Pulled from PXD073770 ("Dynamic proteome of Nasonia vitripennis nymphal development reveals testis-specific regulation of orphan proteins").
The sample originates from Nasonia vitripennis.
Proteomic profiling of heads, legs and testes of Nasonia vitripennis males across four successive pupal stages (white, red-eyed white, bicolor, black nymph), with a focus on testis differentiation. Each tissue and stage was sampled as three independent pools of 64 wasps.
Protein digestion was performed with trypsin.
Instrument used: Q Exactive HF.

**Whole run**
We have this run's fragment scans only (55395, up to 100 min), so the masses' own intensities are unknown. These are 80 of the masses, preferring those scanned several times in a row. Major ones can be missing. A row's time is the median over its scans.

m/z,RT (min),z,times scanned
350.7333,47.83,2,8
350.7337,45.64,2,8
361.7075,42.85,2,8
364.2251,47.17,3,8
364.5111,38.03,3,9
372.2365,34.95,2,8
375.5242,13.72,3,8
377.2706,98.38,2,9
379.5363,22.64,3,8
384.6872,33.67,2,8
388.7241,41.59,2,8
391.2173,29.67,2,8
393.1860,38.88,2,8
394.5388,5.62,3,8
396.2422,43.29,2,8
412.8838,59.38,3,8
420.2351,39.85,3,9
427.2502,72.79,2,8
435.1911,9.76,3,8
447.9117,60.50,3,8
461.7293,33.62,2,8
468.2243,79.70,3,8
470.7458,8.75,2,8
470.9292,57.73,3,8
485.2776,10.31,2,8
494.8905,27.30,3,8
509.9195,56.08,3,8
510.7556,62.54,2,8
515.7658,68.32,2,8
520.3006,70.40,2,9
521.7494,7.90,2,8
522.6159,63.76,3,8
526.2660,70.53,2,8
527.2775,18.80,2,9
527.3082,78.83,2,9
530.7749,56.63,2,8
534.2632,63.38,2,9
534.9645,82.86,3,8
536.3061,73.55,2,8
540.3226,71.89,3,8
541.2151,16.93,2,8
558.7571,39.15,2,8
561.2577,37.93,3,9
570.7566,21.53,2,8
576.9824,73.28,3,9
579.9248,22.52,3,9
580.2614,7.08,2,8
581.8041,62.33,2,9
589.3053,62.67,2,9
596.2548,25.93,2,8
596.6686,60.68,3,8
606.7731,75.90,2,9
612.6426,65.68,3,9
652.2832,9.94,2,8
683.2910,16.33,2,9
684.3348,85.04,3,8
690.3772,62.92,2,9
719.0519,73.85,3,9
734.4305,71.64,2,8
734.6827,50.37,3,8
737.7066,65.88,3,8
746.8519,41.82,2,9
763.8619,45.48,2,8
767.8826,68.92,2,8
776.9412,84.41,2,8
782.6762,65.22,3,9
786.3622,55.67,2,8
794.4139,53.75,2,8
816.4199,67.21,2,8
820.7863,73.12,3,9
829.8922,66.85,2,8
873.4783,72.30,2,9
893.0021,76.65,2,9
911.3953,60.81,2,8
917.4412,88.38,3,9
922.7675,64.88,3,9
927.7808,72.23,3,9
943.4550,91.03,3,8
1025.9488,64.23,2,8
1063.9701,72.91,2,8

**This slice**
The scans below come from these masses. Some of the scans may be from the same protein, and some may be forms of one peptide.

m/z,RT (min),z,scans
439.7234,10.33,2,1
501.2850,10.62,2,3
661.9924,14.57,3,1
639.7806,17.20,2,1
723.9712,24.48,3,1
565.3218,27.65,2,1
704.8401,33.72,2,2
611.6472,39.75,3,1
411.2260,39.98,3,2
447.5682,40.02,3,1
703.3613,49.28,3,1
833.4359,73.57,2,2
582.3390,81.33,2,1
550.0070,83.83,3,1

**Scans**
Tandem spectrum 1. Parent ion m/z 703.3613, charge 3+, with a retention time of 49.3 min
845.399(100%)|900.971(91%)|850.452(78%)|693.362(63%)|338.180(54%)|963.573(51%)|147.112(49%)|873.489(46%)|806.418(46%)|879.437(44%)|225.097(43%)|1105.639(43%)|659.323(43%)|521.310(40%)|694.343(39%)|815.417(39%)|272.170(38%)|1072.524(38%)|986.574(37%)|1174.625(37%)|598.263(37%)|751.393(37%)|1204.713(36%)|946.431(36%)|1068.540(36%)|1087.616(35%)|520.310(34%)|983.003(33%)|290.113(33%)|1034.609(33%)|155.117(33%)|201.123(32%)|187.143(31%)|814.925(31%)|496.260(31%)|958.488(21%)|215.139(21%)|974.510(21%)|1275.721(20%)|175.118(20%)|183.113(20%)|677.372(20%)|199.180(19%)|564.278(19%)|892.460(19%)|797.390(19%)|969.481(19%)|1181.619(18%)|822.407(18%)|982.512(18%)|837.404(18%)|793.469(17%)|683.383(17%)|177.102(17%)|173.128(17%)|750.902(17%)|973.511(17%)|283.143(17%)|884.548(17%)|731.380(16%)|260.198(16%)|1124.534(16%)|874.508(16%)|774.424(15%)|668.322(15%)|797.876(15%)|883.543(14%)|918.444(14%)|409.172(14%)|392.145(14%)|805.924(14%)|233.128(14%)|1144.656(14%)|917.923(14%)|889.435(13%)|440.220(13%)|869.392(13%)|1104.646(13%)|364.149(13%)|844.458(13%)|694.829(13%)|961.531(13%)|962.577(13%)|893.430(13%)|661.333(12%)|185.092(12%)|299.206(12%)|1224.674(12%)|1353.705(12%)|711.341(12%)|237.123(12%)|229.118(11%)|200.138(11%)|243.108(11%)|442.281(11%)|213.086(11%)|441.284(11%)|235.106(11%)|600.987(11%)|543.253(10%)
Candidates, best first: {"GSYTAQFEHTIVLRPTC[+57.0215]K": 0.99}
Peaks accounted for:
* 147.112 = y1
* 290.113 = b3-H2O
* 409.172 = b4
* 661.333 = y5
* 677.372 = y11^2+
* 750.902 = y12^2+
* 774.424 = y6
* 805.924 = y13-H2O^2+
* 806.418 = y13-NH3^2+
* 814.925 = y13^2+
* 850.452 = y14^2+
* 873.489 = y7
* 892.460 = b16-H2O^2+
* 900.971 = y15^2+
* 973.511 = y16-H2O^2+
* 982.512 = y16^2+
* 986.574 = y8
* 1087.616 = y9
* 1224.674 = y10
* 1353.705 = y11

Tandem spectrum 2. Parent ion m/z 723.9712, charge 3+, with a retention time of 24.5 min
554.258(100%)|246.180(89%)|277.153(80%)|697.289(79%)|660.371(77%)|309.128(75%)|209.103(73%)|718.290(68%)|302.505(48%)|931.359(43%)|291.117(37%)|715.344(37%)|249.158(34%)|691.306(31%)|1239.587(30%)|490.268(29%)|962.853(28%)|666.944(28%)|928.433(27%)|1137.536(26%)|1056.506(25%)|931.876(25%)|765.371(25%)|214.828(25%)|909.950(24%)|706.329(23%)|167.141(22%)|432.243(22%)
Candidates, best first: {"GNHESATM[+15.9949]NHM[+15.9949]YGFEGEVK": 0.90}
Peaks accounted for:
* 246.180 = y2
* 291.117 = b3-H2O
* 309.128 = b3
* 432.243 = y4
* 666.944 = y17^3+
* 697.289 = b7
* 718.290 = p-NH3^3+
* 765.371 = y7
* 928.433 = y8
* 962.853 = b17^2+

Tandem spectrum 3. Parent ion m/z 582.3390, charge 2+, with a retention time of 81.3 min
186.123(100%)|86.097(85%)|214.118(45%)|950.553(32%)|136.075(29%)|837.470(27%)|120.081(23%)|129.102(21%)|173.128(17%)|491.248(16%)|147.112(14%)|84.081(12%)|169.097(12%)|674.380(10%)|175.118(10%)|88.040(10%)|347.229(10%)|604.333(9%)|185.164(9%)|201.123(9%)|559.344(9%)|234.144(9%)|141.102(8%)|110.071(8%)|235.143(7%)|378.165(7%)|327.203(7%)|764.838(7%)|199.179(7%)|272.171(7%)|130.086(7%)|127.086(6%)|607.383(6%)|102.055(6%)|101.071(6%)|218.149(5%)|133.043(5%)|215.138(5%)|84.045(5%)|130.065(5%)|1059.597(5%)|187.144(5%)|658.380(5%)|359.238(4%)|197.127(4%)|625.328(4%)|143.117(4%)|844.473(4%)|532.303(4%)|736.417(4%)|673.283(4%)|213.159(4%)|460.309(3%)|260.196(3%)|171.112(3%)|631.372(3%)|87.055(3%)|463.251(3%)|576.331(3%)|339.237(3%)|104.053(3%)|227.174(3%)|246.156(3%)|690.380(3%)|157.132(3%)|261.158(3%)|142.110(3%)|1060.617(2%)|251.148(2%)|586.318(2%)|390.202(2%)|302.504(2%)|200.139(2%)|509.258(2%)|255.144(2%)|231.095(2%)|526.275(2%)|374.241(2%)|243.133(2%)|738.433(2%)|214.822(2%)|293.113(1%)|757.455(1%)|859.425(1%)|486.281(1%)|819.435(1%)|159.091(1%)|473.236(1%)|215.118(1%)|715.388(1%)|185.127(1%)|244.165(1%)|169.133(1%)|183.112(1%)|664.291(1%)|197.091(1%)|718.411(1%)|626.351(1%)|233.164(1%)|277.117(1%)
Candidates, best first: {"NVITEFLISK": 0.99}
Peaks accounted for:
* 84.045 = imm E-H2O
* 84.081 = imm K-NH3
* 86.097 = imm L/I
* 87.055 = a1
* 102.055 = imm E
* 120.081 = imm F
* 129.102 = y1-H2O
* 130.086 = y1-NH3
* 147.112 = y1
* 173.128 = int IS-CO
* 183.112 = int IS-H2O
* 185.164 = int VI-CO
* 186.123 = a2
* 187.144 = int IT-CO
* 197.091 = b2-NH3
* 197.127 = int IT-H2O
* 199.179 = int LI-CO
* 201.123 = int IS
* 213.159 = int VI
* 214.118 = b2
* 215.138 = int IT
* 227.174 = int LI
* 231.095 = int TE
* 233.164 = int FL-CO
* 234.144 = y2
* 261.158 = int FL
* 277.117 = int EF
* 327.203 = b3
* 347.229 = y3
* 374.241 = int FLI
* 378.165 = int TEF
* 390.202 = int EFL
* 460.309 = y4
* 491.248 = int ITEF
* 607.383 = y5
* 718.411 = y6-H2O
* 736.417 = y6
* 837.470 = y7
* 950.553 = y8

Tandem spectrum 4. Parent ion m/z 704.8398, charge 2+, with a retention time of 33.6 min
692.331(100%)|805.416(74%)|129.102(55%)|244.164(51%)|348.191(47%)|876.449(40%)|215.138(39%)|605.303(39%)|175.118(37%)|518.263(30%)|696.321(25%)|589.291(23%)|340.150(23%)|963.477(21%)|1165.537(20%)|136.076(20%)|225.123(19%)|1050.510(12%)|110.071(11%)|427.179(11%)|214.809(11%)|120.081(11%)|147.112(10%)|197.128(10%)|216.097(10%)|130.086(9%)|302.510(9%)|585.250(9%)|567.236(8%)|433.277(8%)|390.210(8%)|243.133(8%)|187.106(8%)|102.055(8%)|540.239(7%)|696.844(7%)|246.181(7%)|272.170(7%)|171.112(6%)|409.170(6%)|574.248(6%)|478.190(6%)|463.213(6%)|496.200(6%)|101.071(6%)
Candidates, best first: {"ELDSSALSSGASQR via the M+1 peak": 0.99}
Peaks accounted for:
* 101.071 = imm Q
* 102.055 = a1
* 175.118 = y1
* 215.138 = a2
* 216.097 = int SQ
* 225.123 = b2-H2O
* 243.133 = b2
* 340.150 = b3-H2O
* 390.210 = y3
* 427.179 = b4-H2O
* 518.263 = y5
* 585.250 = b6-H2O
* 605.303 = y6
* 692.331 = y7
* 805.416 = y8
* 876.449 = y9
* 963.477 = y10
* 1050.510 = y11
* 1165.537 = y12

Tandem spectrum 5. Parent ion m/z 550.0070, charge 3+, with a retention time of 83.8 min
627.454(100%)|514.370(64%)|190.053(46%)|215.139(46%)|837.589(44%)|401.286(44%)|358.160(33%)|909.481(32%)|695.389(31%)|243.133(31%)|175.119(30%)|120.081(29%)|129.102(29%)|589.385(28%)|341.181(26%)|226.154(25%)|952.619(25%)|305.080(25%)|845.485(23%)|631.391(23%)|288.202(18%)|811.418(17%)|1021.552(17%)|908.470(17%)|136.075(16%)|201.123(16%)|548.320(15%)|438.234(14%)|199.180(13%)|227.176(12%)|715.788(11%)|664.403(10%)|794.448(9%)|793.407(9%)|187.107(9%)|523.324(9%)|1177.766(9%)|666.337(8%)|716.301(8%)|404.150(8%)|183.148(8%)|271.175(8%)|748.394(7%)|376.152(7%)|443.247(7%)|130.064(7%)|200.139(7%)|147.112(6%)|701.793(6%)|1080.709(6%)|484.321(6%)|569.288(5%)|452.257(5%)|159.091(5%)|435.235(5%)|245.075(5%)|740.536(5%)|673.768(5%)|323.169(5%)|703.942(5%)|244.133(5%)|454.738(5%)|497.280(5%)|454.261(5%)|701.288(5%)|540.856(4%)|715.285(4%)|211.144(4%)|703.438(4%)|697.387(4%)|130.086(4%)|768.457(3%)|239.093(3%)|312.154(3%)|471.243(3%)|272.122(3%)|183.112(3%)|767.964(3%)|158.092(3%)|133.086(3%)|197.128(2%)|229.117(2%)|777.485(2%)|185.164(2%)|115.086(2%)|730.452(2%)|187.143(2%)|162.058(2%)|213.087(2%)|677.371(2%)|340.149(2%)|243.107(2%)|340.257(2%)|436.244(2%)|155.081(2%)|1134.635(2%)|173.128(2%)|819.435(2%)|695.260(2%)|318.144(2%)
Candidates, best first: {"LEDIPKDPILLLLR": 0.99}
Peaks accounted for:
* 158.092 = y1-NH3
* 175.119 = y1
* 183.148 = int IP-CO
* 199.180 = int IL-CO
* 201.123 = int DI-CO
* 211.144 = int IP
* 213.087 = int DP
* 215.139 = a2
* 226.154 = int PK
* 227.176 = int IL
* 229.117 = int DI
* 243.133 = b2
* 245.075 = int ED
* 271.175 = y2-NH3
* 288.202 = y2
* 340.149 = b3-H2O
* 340.257 = int ILL
* 341.181 = int PKD
* 358.160 = b3
* 401.286 = y3
* 438.234 = int PKDP
* 443.247 = a4
* 454.261 = int DIPK
* 454.738 = b8^2+
* 471.243 = b4
* 514.370 = y4
* 540.856 = y9^2+
* 589.385 = y10^2+
* 627.454 = y5
* 664.403 = int PKDPIL
* 703.438 = y12^2+
* 703.942 = y12^2+ M+1
* 740.536 = y6
* 767.964 = y13^2+
* 793.407 = b7-H2O
* 811.418 = b7
* 837.589 = y7
* 908.470 = b8
* 952.619 = y8
* 1021.552 = b9
* 1080.709 = y9
* 1134.635 = b10
* 1177.766 = y10

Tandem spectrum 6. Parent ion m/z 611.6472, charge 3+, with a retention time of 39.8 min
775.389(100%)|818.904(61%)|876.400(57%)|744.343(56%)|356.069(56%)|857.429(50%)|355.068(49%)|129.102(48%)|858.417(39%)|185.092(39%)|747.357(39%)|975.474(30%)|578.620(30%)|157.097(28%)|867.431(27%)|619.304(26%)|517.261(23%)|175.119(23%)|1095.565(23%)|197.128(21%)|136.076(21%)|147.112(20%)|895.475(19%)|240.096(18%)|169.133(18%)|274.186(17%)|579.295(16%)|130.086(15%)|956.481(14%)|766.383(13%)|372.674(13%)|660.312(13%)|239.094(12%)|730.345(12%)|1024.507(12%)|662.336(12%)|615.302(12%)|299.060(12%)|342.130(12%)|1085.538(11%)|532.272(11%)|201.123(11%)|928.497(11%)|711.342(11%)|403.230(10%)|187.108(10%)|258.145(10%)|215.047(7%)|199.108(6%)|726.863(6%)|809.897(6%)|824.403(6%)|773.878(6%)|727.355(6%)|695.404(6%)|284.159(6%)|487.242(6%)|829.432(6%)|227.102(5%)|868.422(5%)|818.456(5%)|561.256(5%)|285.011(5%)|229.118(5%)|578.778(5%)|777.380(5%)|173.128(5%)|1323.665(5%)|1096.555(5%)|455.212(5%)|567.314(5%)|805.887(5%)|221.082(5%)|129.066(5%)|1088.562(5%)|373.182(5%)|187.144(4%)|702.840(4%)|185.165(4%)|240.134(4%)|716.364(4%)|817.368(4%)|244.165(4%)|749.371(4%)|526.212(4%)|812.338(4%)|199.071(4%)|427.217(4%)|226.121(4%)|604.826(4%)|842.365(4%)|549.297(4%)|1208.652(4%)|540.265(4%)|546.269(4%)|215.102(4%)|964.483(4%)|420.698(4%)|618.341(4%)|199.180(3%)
Candidates, best first: {"VPSPEDIAEAEKYKEK": 0.99}
Peaks accounted for:
* 129.102 = y1-H2O
* 130.086 = y1-NH3
* 136.076 = imm Y
* 147.112 = y1
* 169.133 = a2
* 197.128 = b2
* 258.145 = y2-H2O
* 284.159 = b3
* 342.130 = int PED
* 455.212 = int PEDI
* 517.261 = y13^3+
* 526.212 = int PSPED
* 546.269 = y14^3+
* 549.297 = y4-H2O
* 567.314 = y4
* 578.620 = y15^3+
* 604.826 = y10^2+
* 662.336 = y11^2+
* 695.404 = y5
* 726.863 = y12^2+
* 766.383 = y13-H2O^2+
* 775.389 = y13^2+
* 809.897 = y14-H2O^2+
* 818.904 = y14^2+
* 858.417 = y15-H2O^2+
* 867.431 = y15^2+
* 895.475 = y7
* 1095.565 = y9
* 1208.652 = y10
* 1323.665 = y11

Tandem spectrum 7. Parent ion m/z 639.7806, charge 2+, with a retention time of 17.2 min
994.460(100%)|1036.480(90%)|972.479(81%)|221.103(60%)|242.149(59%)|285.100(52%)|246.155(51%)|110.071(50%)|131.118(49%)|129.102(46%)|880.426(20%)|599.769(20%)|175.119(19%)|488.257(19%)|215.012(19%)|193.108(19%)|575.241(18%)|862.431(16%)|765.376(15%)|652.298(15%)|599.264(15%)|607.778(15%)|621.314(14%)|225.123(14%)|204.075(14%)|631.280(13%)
Candidates, best first: {"M[+15.9949]HNDIYNEAR": 0.99}
Peaks accounted for:
* 110.071 = imm H
* 175.119 = y1
* 221.103 = b2-CH4SO
* 246.155 = y2
* 285.100 = b2
* 607.778 = p-CH4SO^2+
* 652.298 = y5
* 765.376 = y6
* 880.426 = y7
* 994.460 = y8

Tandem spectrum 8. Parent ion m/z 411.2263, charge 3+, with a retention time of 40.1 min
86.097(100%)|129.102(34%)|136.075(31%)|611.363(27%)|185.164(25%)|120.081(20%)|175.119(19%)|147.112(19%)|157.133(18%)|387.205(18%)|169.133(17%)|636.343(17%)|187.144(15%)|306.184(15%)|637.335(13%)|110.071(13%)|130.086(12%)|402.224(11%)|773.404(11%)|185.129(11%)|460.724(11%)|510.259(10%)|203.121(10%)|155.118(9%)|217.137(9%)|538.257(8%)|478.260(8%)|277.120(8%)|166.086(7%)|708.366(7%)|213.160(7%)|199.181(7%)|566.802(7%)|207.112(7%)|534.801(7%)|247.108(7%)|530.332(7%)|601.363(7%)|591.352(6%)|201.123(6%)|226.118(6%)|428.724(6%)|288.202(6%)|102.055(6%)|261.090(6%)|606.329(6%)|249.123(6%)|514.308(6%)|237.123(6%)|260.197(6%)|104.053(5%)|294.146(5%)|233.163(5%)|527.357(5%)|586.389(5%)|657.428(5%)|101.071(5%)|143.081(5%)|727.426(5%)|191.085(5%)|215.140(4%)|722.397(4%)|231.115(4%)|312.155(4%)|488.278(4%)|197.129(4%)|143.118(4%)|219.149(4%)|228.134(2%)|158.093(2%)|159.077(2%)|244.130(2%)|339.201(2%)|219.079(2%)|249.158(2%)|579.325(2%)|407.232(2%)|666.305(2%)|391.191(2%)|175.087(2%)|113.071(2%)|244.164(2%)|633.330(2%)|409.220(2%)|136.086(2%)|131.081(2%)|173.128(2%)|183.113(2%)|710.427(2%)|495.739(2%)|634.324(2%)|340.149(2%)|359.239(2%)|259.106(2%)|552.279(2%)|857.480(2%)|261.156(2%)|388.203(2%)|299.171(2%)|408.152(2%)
Candidates, best first: {"VLVM[+15.9949]HGGLFSR": 0.99}
Peaks accounted for:
* 86.097 = imm L/I
* 104.053 = imm M
* 110.071 = imm H
* 120.081 = imm F
* 158.093 = y1-NH3
* 175.119 = y1
* 185.164 = a2
* 213.160 = b2
* 228.134 = int GGL
* 387.205 = y7^2+
* 409.220 = y3
* 428.724 = y8-CH4SO^2+
* 460.724 = y8^2+
* 478.260 = y9-CH4SO^2+
* 510.259 = y9^2+
* 534.801 = y10-CH4SO^2+
* 566.802 = y10^2+
* 579.325 = y5
* 636.343 = y6
* 773.404 = y7

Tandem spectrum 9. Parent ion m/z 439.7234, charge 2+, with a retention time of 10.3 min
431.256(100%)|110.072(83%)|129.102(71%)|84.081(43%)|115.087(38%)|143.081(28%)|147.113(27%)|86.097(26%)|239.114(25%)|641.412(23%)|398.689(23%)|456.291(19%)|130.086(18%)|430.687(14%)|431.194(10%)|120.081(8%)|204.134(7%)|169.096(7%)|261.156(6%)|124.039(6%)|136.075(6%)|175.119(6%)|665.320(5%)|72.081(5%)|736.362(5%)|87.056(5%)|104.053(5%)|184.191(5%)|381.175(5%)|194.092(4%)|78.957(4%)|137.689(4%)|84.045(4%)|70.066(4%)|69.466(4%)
Candidates, best first: {"AAANM[+15.9949]SLGK": 0.99}
Peaks accounted for:
* 84.081 = imm K-NH3
* 86.097 = imm L/I
* 87.056 = imm N
* 104.053 = imm M
* 115.087 = a2
* 129.102 = y1-H2O
* 130.086 = y1-NH3
* 143.081 = b2
* 147.113 = y1
* 204.134 = y2
* 665.320 = y6
* 736.362 = y7

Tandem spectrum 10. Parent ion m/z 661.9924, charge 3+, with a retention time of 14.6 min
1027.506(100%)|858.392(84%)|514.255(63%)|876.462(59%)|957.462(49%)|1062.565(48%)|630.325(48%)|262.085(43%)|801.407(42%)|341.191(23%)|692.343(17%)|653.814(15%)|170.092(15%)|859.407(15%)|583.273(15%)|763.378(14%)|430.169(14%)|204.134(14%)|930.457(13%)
Candidates, best first: {"KAGAGEASADVPEGEENKPK": 0.90}
Peaks accounted for:
* 514.255 = b6
* 583.273 = b13-H2O^2+
* 801.407 = y7
* 858.392 = b10
* 930.457 = y8
* 957.462 = b11
* 1027.506 = y9

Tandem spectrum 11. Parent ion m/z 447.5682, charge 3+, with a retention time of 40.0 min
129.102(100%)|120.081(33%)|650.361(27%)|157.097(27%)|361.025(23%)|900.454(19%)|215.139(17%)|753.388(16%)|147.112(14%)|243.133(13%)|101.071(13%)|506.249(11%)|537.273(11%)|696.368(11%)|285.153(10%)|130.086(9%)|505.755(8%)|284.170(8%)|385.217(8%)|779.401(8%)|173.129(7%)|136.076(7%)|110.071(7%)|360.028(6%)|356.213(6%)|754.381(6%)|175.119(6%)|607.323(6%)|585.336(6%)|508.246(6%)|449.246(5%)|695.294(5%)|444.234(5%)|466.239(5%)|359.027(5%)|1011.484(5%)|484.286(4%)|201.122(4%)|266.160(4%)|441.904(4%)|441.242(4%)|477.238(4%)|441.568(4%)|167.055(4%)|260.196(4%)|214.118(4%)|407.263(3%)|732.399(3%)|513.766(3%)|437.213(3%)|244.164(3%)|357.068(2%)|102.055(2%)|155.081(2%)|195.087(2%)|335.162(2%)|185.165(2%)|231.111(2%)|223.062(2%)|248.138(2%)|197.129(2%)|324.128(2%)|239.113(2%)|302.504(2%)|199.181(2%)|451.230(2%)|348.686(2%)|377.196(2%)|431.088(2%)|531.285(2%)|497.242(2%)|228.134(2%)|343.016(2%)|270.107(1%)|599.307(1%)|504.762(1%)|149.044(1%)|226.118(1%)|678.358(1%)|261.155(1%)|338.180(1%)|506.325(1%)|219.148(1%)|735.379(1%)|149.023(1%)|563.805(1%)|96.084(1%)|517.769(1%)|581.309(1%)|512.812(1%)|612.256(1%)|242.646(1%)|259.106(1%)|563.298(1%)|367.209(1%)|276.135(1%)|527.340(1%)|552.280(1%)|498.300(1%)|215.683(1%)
Candidates, best first: {"GVGVQFGPDVTHK": 0.99}
Peaks accounted for:
* 101.071 = imm Q
* 110.071 = imm H
* 120.081 = imm F
* 129.102 = a2
* 130.086 = y1-NH3
* 147.112 = y1
* 155.081 = int GP
* 157.097 = b2
* 173.129 = int VT-CO
* 201.122 = int VT
* 214.118 = b3
* 228.134 = int VQ
* 239.113 = int TH
* 242.646 = y4^2+
* 248.138 = int QF-CO
* 266.160 = y2-H2O
* 270.107 = int GPD
* 276.135 = int QF
* 284.170 = y2
* 285.153 = int GVQ
* 338.180 = int VTH
* 348.686 = y6^2+
* 367.209 = y3-H2O
* 377.196 = y7^2+
* 385.217 = y3
* 441.242 = b5
* 441.568 = p-H2O^3+
* 441.904 = p-H2O^3+ M+1
* 484.286 = y4
* 505.755 = y9-H2O^2+
* 506.249 = y9-NH3^2+
* 599.307 = y5
* 678.358 = y6-H2O
* 696.368 = y6
* 735.379 = y7-H2O
* 753.388 = y7
* 900.454 = y8
* 1011.484 = y9-NH3
Probably co-isolated: GHEIAVFSLTHK (3+, m/z 446.91): b2 195.087, b3 324.128, b4 437.213, y4 498.300, b5 508.246, y5 585.336, y6 732.399, b7 754.381

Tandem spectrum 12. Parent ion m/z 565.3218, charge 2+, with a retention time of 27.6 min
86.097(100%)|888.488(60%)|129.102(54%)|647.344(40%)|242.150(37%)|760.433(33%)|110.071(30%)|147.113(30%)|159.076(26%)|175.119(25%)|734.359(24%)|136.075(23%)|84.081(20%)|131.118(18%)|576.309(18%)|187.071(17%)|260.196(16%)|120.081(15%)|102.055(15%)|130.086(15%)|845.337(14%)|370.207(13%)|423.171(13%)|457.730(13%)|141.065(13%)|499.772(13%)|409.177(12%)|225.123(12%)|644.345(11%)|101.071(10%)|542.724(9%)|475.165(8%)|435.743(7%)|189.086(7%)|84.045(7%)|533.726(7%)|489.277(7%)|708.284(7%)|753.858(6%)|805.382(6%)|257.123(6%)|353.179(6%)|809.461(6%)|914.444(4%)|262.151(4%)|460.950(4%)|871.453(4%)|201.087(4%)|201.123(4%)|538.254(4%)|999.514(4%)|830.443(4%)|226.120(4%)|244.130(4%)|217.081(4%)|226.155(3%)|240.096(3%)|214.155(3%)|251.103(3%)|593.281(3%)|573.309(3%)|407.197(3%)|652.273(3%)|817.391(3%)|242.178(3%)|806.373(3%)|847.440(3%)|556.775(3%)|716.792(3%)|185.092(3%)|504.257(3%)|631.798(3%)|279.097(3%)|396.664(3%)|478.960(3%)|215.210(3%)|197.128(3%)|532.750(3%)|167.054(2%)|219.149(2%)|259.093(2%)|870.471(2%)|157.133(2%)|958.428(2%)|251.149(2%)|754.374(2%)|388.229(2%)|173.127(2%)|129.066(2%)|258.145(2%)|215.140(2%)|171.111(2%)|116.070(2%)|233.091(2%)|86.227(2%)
Candidates, best first: {"IQQLASTNVR": 0.99}
Peaks accounted for:
* 84.045 = imm Q-NH3
* 86.097 = imm L/I
* 101.071 = imm Q
* 175.119 = y1
* 214.155 = a2
* 225.123 = b2-NH3
* 242.150 = b2
* 353.179 = b3-NH3
* 370.207 = b3
* 388.229 = y3
* 435.743 = y8-H2O^2+
* 489.277 = y4
* 499.772 = y9-H2O^2+
* 576.309 = y5
* 647.344 = y6
* 760.433 = y7
* 870.471 = y8-H2O
* 871.453 = y8-NH3
* 888.488 = y8
* 999.514 = y9-NH3
Probably co-isolated: GEDKYDHISEEEIK (3+, m/z 564.60): y1 147.113, b2 187.071, y2 260.196, b6 708.284, y6 734.359, b7 845.337, y7 847.440, b8 958.428

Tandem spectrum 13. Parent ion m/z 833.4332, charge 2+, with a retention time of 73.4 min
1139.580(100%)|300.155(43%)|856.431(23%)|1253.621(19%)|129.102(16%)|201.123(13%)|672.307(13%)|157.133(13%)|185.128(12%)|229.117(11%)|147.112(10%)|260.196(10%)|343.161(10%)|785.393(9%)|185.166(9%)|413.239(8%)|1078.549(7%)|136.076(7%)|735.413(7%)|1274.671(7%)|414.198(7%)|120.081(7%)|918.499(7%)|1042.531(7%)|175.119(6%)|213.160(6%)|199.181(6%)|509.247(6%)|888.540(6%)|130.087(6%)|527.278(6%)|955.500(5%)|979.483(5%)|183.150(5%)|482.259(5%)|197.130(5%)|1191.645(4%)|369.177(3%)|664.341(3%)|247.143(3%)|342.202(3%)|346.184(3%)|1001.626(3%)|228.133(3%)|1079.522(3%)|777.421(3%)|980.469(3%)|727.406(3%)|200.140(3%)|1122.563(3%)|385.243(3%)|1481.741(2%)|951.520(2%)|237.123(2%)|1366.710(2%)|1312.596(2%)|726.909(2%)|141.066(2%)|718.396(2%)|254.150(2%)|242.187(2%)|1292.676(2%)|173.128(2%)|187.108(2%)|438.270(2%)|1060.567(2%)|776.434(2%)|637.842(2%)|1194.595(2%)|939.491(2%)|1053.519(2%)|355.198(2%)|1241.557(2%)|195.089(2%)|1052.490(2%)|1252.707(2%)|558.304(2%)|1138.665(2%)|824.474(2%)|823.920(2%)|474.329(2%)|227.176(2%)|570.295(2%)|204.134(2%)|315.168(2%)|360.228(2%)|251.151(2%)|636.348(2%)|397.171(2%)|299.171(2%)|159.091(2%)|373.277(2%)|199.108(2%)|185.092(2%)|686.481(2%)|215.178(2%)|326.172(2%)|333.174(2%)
Candidates, best first: {"AIDLNPSVAIYYGNR": 0.99}
Peaks accounted for:
* 136.076 = imm Y
* 157.133 = a2
* 175.119 = y1
* 185.092 = int PS
* 185.128 = b2
* 187.108 = int SV
* 200.140 = int LN-CO
* 201.123 = int ID-CO
* 228.133 = int LN
* 229.117 = int ID
* 300.155 = b3
* 342.202 = int IDL
* 343.161 = int DLN
* 346.184 = y3
* 355.198 = int PSVA
* 385.243 = a4
* 413.239 = b4
* 509.247 = y4
* 527.278 = b5
* 570.295 = y10^2+
* 672.307 = y5
* 785.393 = y6
* 856.431 = y7
* 955.500 = y8
* 1042.531 = y9
* 1122.563 = y10-NH3
* 1139.580 = y10
* 1253.621 = y11
* 1366.710 = y12
* 1481.741 = y13

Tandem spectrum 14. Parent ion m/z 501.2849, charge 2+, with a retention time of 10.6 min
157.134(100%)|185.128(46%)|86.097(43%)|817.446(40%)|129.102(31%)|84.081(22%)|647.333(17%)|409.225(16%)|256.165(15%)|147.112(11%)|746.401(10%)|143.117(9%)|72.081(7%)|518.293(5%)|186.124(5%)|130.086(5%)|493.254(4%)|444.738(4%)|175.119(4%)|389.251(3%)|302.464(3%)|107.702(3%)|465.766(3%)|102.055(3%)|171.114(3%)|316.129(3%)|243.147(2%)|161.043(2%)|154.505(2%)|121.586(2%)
Candidates, best first: {"AIAVEENKK": 0.99}
Peaks accounted for:
* 72.081 = imm V
* 84.081 = imm K-NH3
* 86.097 = imm L/I
* 102.055 = imm E
* 129.102 = y1-H2O
* 130.086 = y1-NH3
* 143.117 = int AV-CO
* 147.112 = y1
* 157.134 = a2
* 171.114 = int AV
* 185.128 = b2
* 243.147 = int NK
* 256.165 = b3
* 389.251 = y3
* 409.225 = y7^2+
* 465.766 = y8^2+
* 518.293 = y4
* 647.333 = y5
* 746.401 = y6
* 817.446 = y7

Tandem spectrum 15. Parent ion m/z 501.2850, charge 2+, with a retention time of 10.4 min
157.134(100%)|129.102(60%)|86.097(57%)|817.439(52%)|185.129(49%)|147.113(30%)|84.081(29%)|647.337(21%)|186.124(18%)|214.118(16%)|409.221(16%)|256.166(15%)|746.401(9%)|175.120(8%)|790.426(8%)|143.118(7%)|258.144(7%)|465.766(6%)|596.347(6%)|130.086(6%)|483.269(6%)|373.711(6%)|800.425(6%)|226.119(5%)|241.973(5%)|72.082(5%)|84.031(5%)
The same precursor as scan 14 and at about the same time. Shared peaks include scan 14's b2, b3, y1, y5, y6, y7, y7^2+ and y8^2+.
Candidates, best first: {"AIAVEENKK": 0.99}
Peaks accounted for:
* 72.082 = imm V
* 84.081 = imm K-NH3
* 86.097 = imm L/I
* 129.102 = y1-H2O
* 130.086 = y1-NH3
* 147.113 = y1
* 157.134 = a2
* 185.129 = b2
* 256.166 = b3
* 373.711 = y6^2+
* 409.221 = y7^2+
* 465.766 = y8^2+
* 647.337 = y5
* 746.401 = y6
* 800.425 = y7-NH3
* 817.439 = y7

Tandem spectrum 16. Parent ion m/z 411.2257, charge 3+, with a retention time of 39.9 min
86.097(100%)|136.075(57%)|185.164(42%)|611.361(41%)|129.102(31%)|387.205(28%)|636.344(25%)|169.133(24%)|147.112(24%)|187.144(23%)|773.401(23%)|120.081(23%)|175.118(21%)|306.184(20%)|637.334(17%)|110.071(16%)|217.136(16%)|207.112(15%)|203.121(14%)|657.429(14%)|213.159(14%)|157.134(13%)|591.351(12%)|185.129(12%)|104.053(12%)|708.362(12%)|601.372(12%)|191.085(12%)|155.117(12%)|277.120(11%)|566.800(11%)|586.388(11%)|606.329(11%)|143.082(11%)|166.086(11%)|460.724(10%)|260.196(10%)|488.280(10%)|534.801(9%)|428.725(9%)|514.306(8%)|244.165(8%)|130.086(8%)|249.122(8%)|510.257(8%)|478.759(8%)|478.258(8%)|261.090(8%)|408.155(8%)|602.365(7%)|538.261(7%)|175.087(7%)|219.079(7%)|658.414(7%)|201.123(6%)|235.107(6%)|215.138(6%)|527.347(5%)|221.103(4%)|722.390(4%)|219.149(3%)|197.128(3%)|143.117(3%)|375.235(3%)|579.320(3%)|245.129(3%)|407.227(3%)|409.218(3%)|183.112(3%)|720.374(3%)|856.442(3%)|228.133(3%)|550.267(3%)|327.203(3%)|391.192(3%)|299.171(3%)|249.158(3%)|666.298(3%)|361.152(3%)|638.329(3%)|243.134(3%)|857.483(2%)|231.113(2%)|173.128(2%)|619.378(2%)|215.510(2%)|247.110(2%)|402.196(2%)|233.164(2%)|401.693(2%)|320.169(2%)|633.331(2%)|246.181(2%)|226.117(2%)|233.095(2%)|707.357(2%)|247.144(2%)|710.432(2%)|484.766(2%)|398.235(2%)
The same precursor as scan 8 and at about the same time. The peaks in common include scan 8's y3, y5, y6, y7, y7^2+, y8^2+, y9^2+ and y10^2+.
Candidates, best first: {"VLVM[+15.9949]HGGLFSR": 0.99}
Peaks accounted for:
* 86.097 = imm L/I
* 104.053 = imm M
* 110.071 = imm H
* 120.081 = imm F
* 175.118 = y1
* 185.164 = a2
* 213.159 = b2
* 228.133 = int GGL
* 387.205 = y7^2+
* 409.218 = y3
* 428.725 = y8-CH4SO^2+
* 460.724 = y8^2+
* 478.258 = y9-CH4SO^2+
* 478.759 = y9-CH4SO^2+ M+1
* 510.257 = y9^2+
* 534.801 = y10-CH4SO^2+
* 566.800 = y10^2+
* 579.320 = y5
* 636.344 = y6
* 773.401 = y7
* 856.442 = y8-CH4SO

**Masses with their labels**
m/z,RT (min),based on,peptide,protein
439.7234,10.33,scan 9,AAANM[+15.9949]SLGK,Serine/threonine-protein phosphatase 5 (A0A7M7J009)
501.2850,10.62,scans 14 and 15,AIAVEENKK,Serine/threonine-protein phosphatase 5 (A0A7M7J009)
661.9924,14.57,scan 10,KAGAGEASADVPEGEENKPK,Methionine aminopeptidase 2 (A0A7M7G2S0)
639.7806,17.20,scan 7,M[+15.9949]HNDIYNEAR,Methionine aminopeptidase 2 (A0A7M7G2S0)
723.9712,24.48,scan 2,GNHESATM[+15.9949]NHM[+15.9949]YGFEGEVK,Serine/threonine-protein phosphatase 5 (A0A7M7J009)
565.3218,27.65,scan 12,IQQLASTNVR,Vitellogenin domain-containing protein (A0A7M7GF21)
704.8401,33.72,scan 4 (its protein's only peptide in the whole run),ELDSSALSSGASQR via the M+1 peak,Sulfhydryl oxidase (A0A7M7GCN2) (rests on one peptide)
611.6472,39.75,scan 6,VPSPEDIAEAEKYKEK,Serine/threonine-protein phosphatase 5 (A0A7M7J009)
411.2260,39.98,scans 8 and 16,VLVM[+15.9949]HGGLFSR,Serine/threonine-protein phosphatase 5 (A0A7M7J009)
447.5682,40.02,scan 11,GVGVQFGPDVTHK,Serine/threonine-protein phosphatase 5 (A0A7M7J009)
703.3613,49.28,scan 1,GSYTAQFEHTIVLRPTC[+57.0215]K,Methionine aminopeptidase 2 (A0A7M7G2S0)
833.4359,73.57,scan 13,AIDLNPSVAIYYGNR,Serine/threonine-protein phosphatase 5 (A0A7M7J009)
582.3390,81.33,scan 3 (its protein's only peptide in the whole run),NVITEFLISK,Sulfhydryl oxidase (A0A7M7GCN2) (rests on one peptide)
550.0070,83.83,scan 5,LEDIPKDPILLLLR,Vitellogenin domain-containing protein (A0A7M7GF21)

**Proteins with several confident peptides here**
- Scans 1, 7 and 10: 3 peptides of Methionine aminopeptidase 2 (100117535, A0A7M7G2S0). These scans cover residues 46-65, 156-165 and 447-464 of its 473 residues.
- Scans 2, 6, 8, 9, 11, 13, 14, 15 and 16: 7 peptides of Serine/threonine-protein phosphatase 5 (100119577, A0A7M7J009). These scans cover residues 11-26, 46-60, 95-103, 143-151, 294-312, 340-350 and 393-405 of its 490 residues.
- Scans 3 and 4: 2 peptides of Sulfhydryl oxidase (100118345, A0A7M7GCN2). These scans cover residues 268-277 and 566-579 of its 630 residues.
- Scans 5 and 12: 2 peptides of Vitellogenin domain-containing protein (A0A7M7GF21). These scans cover residues 109-122 and 569-578 of its 879 residues.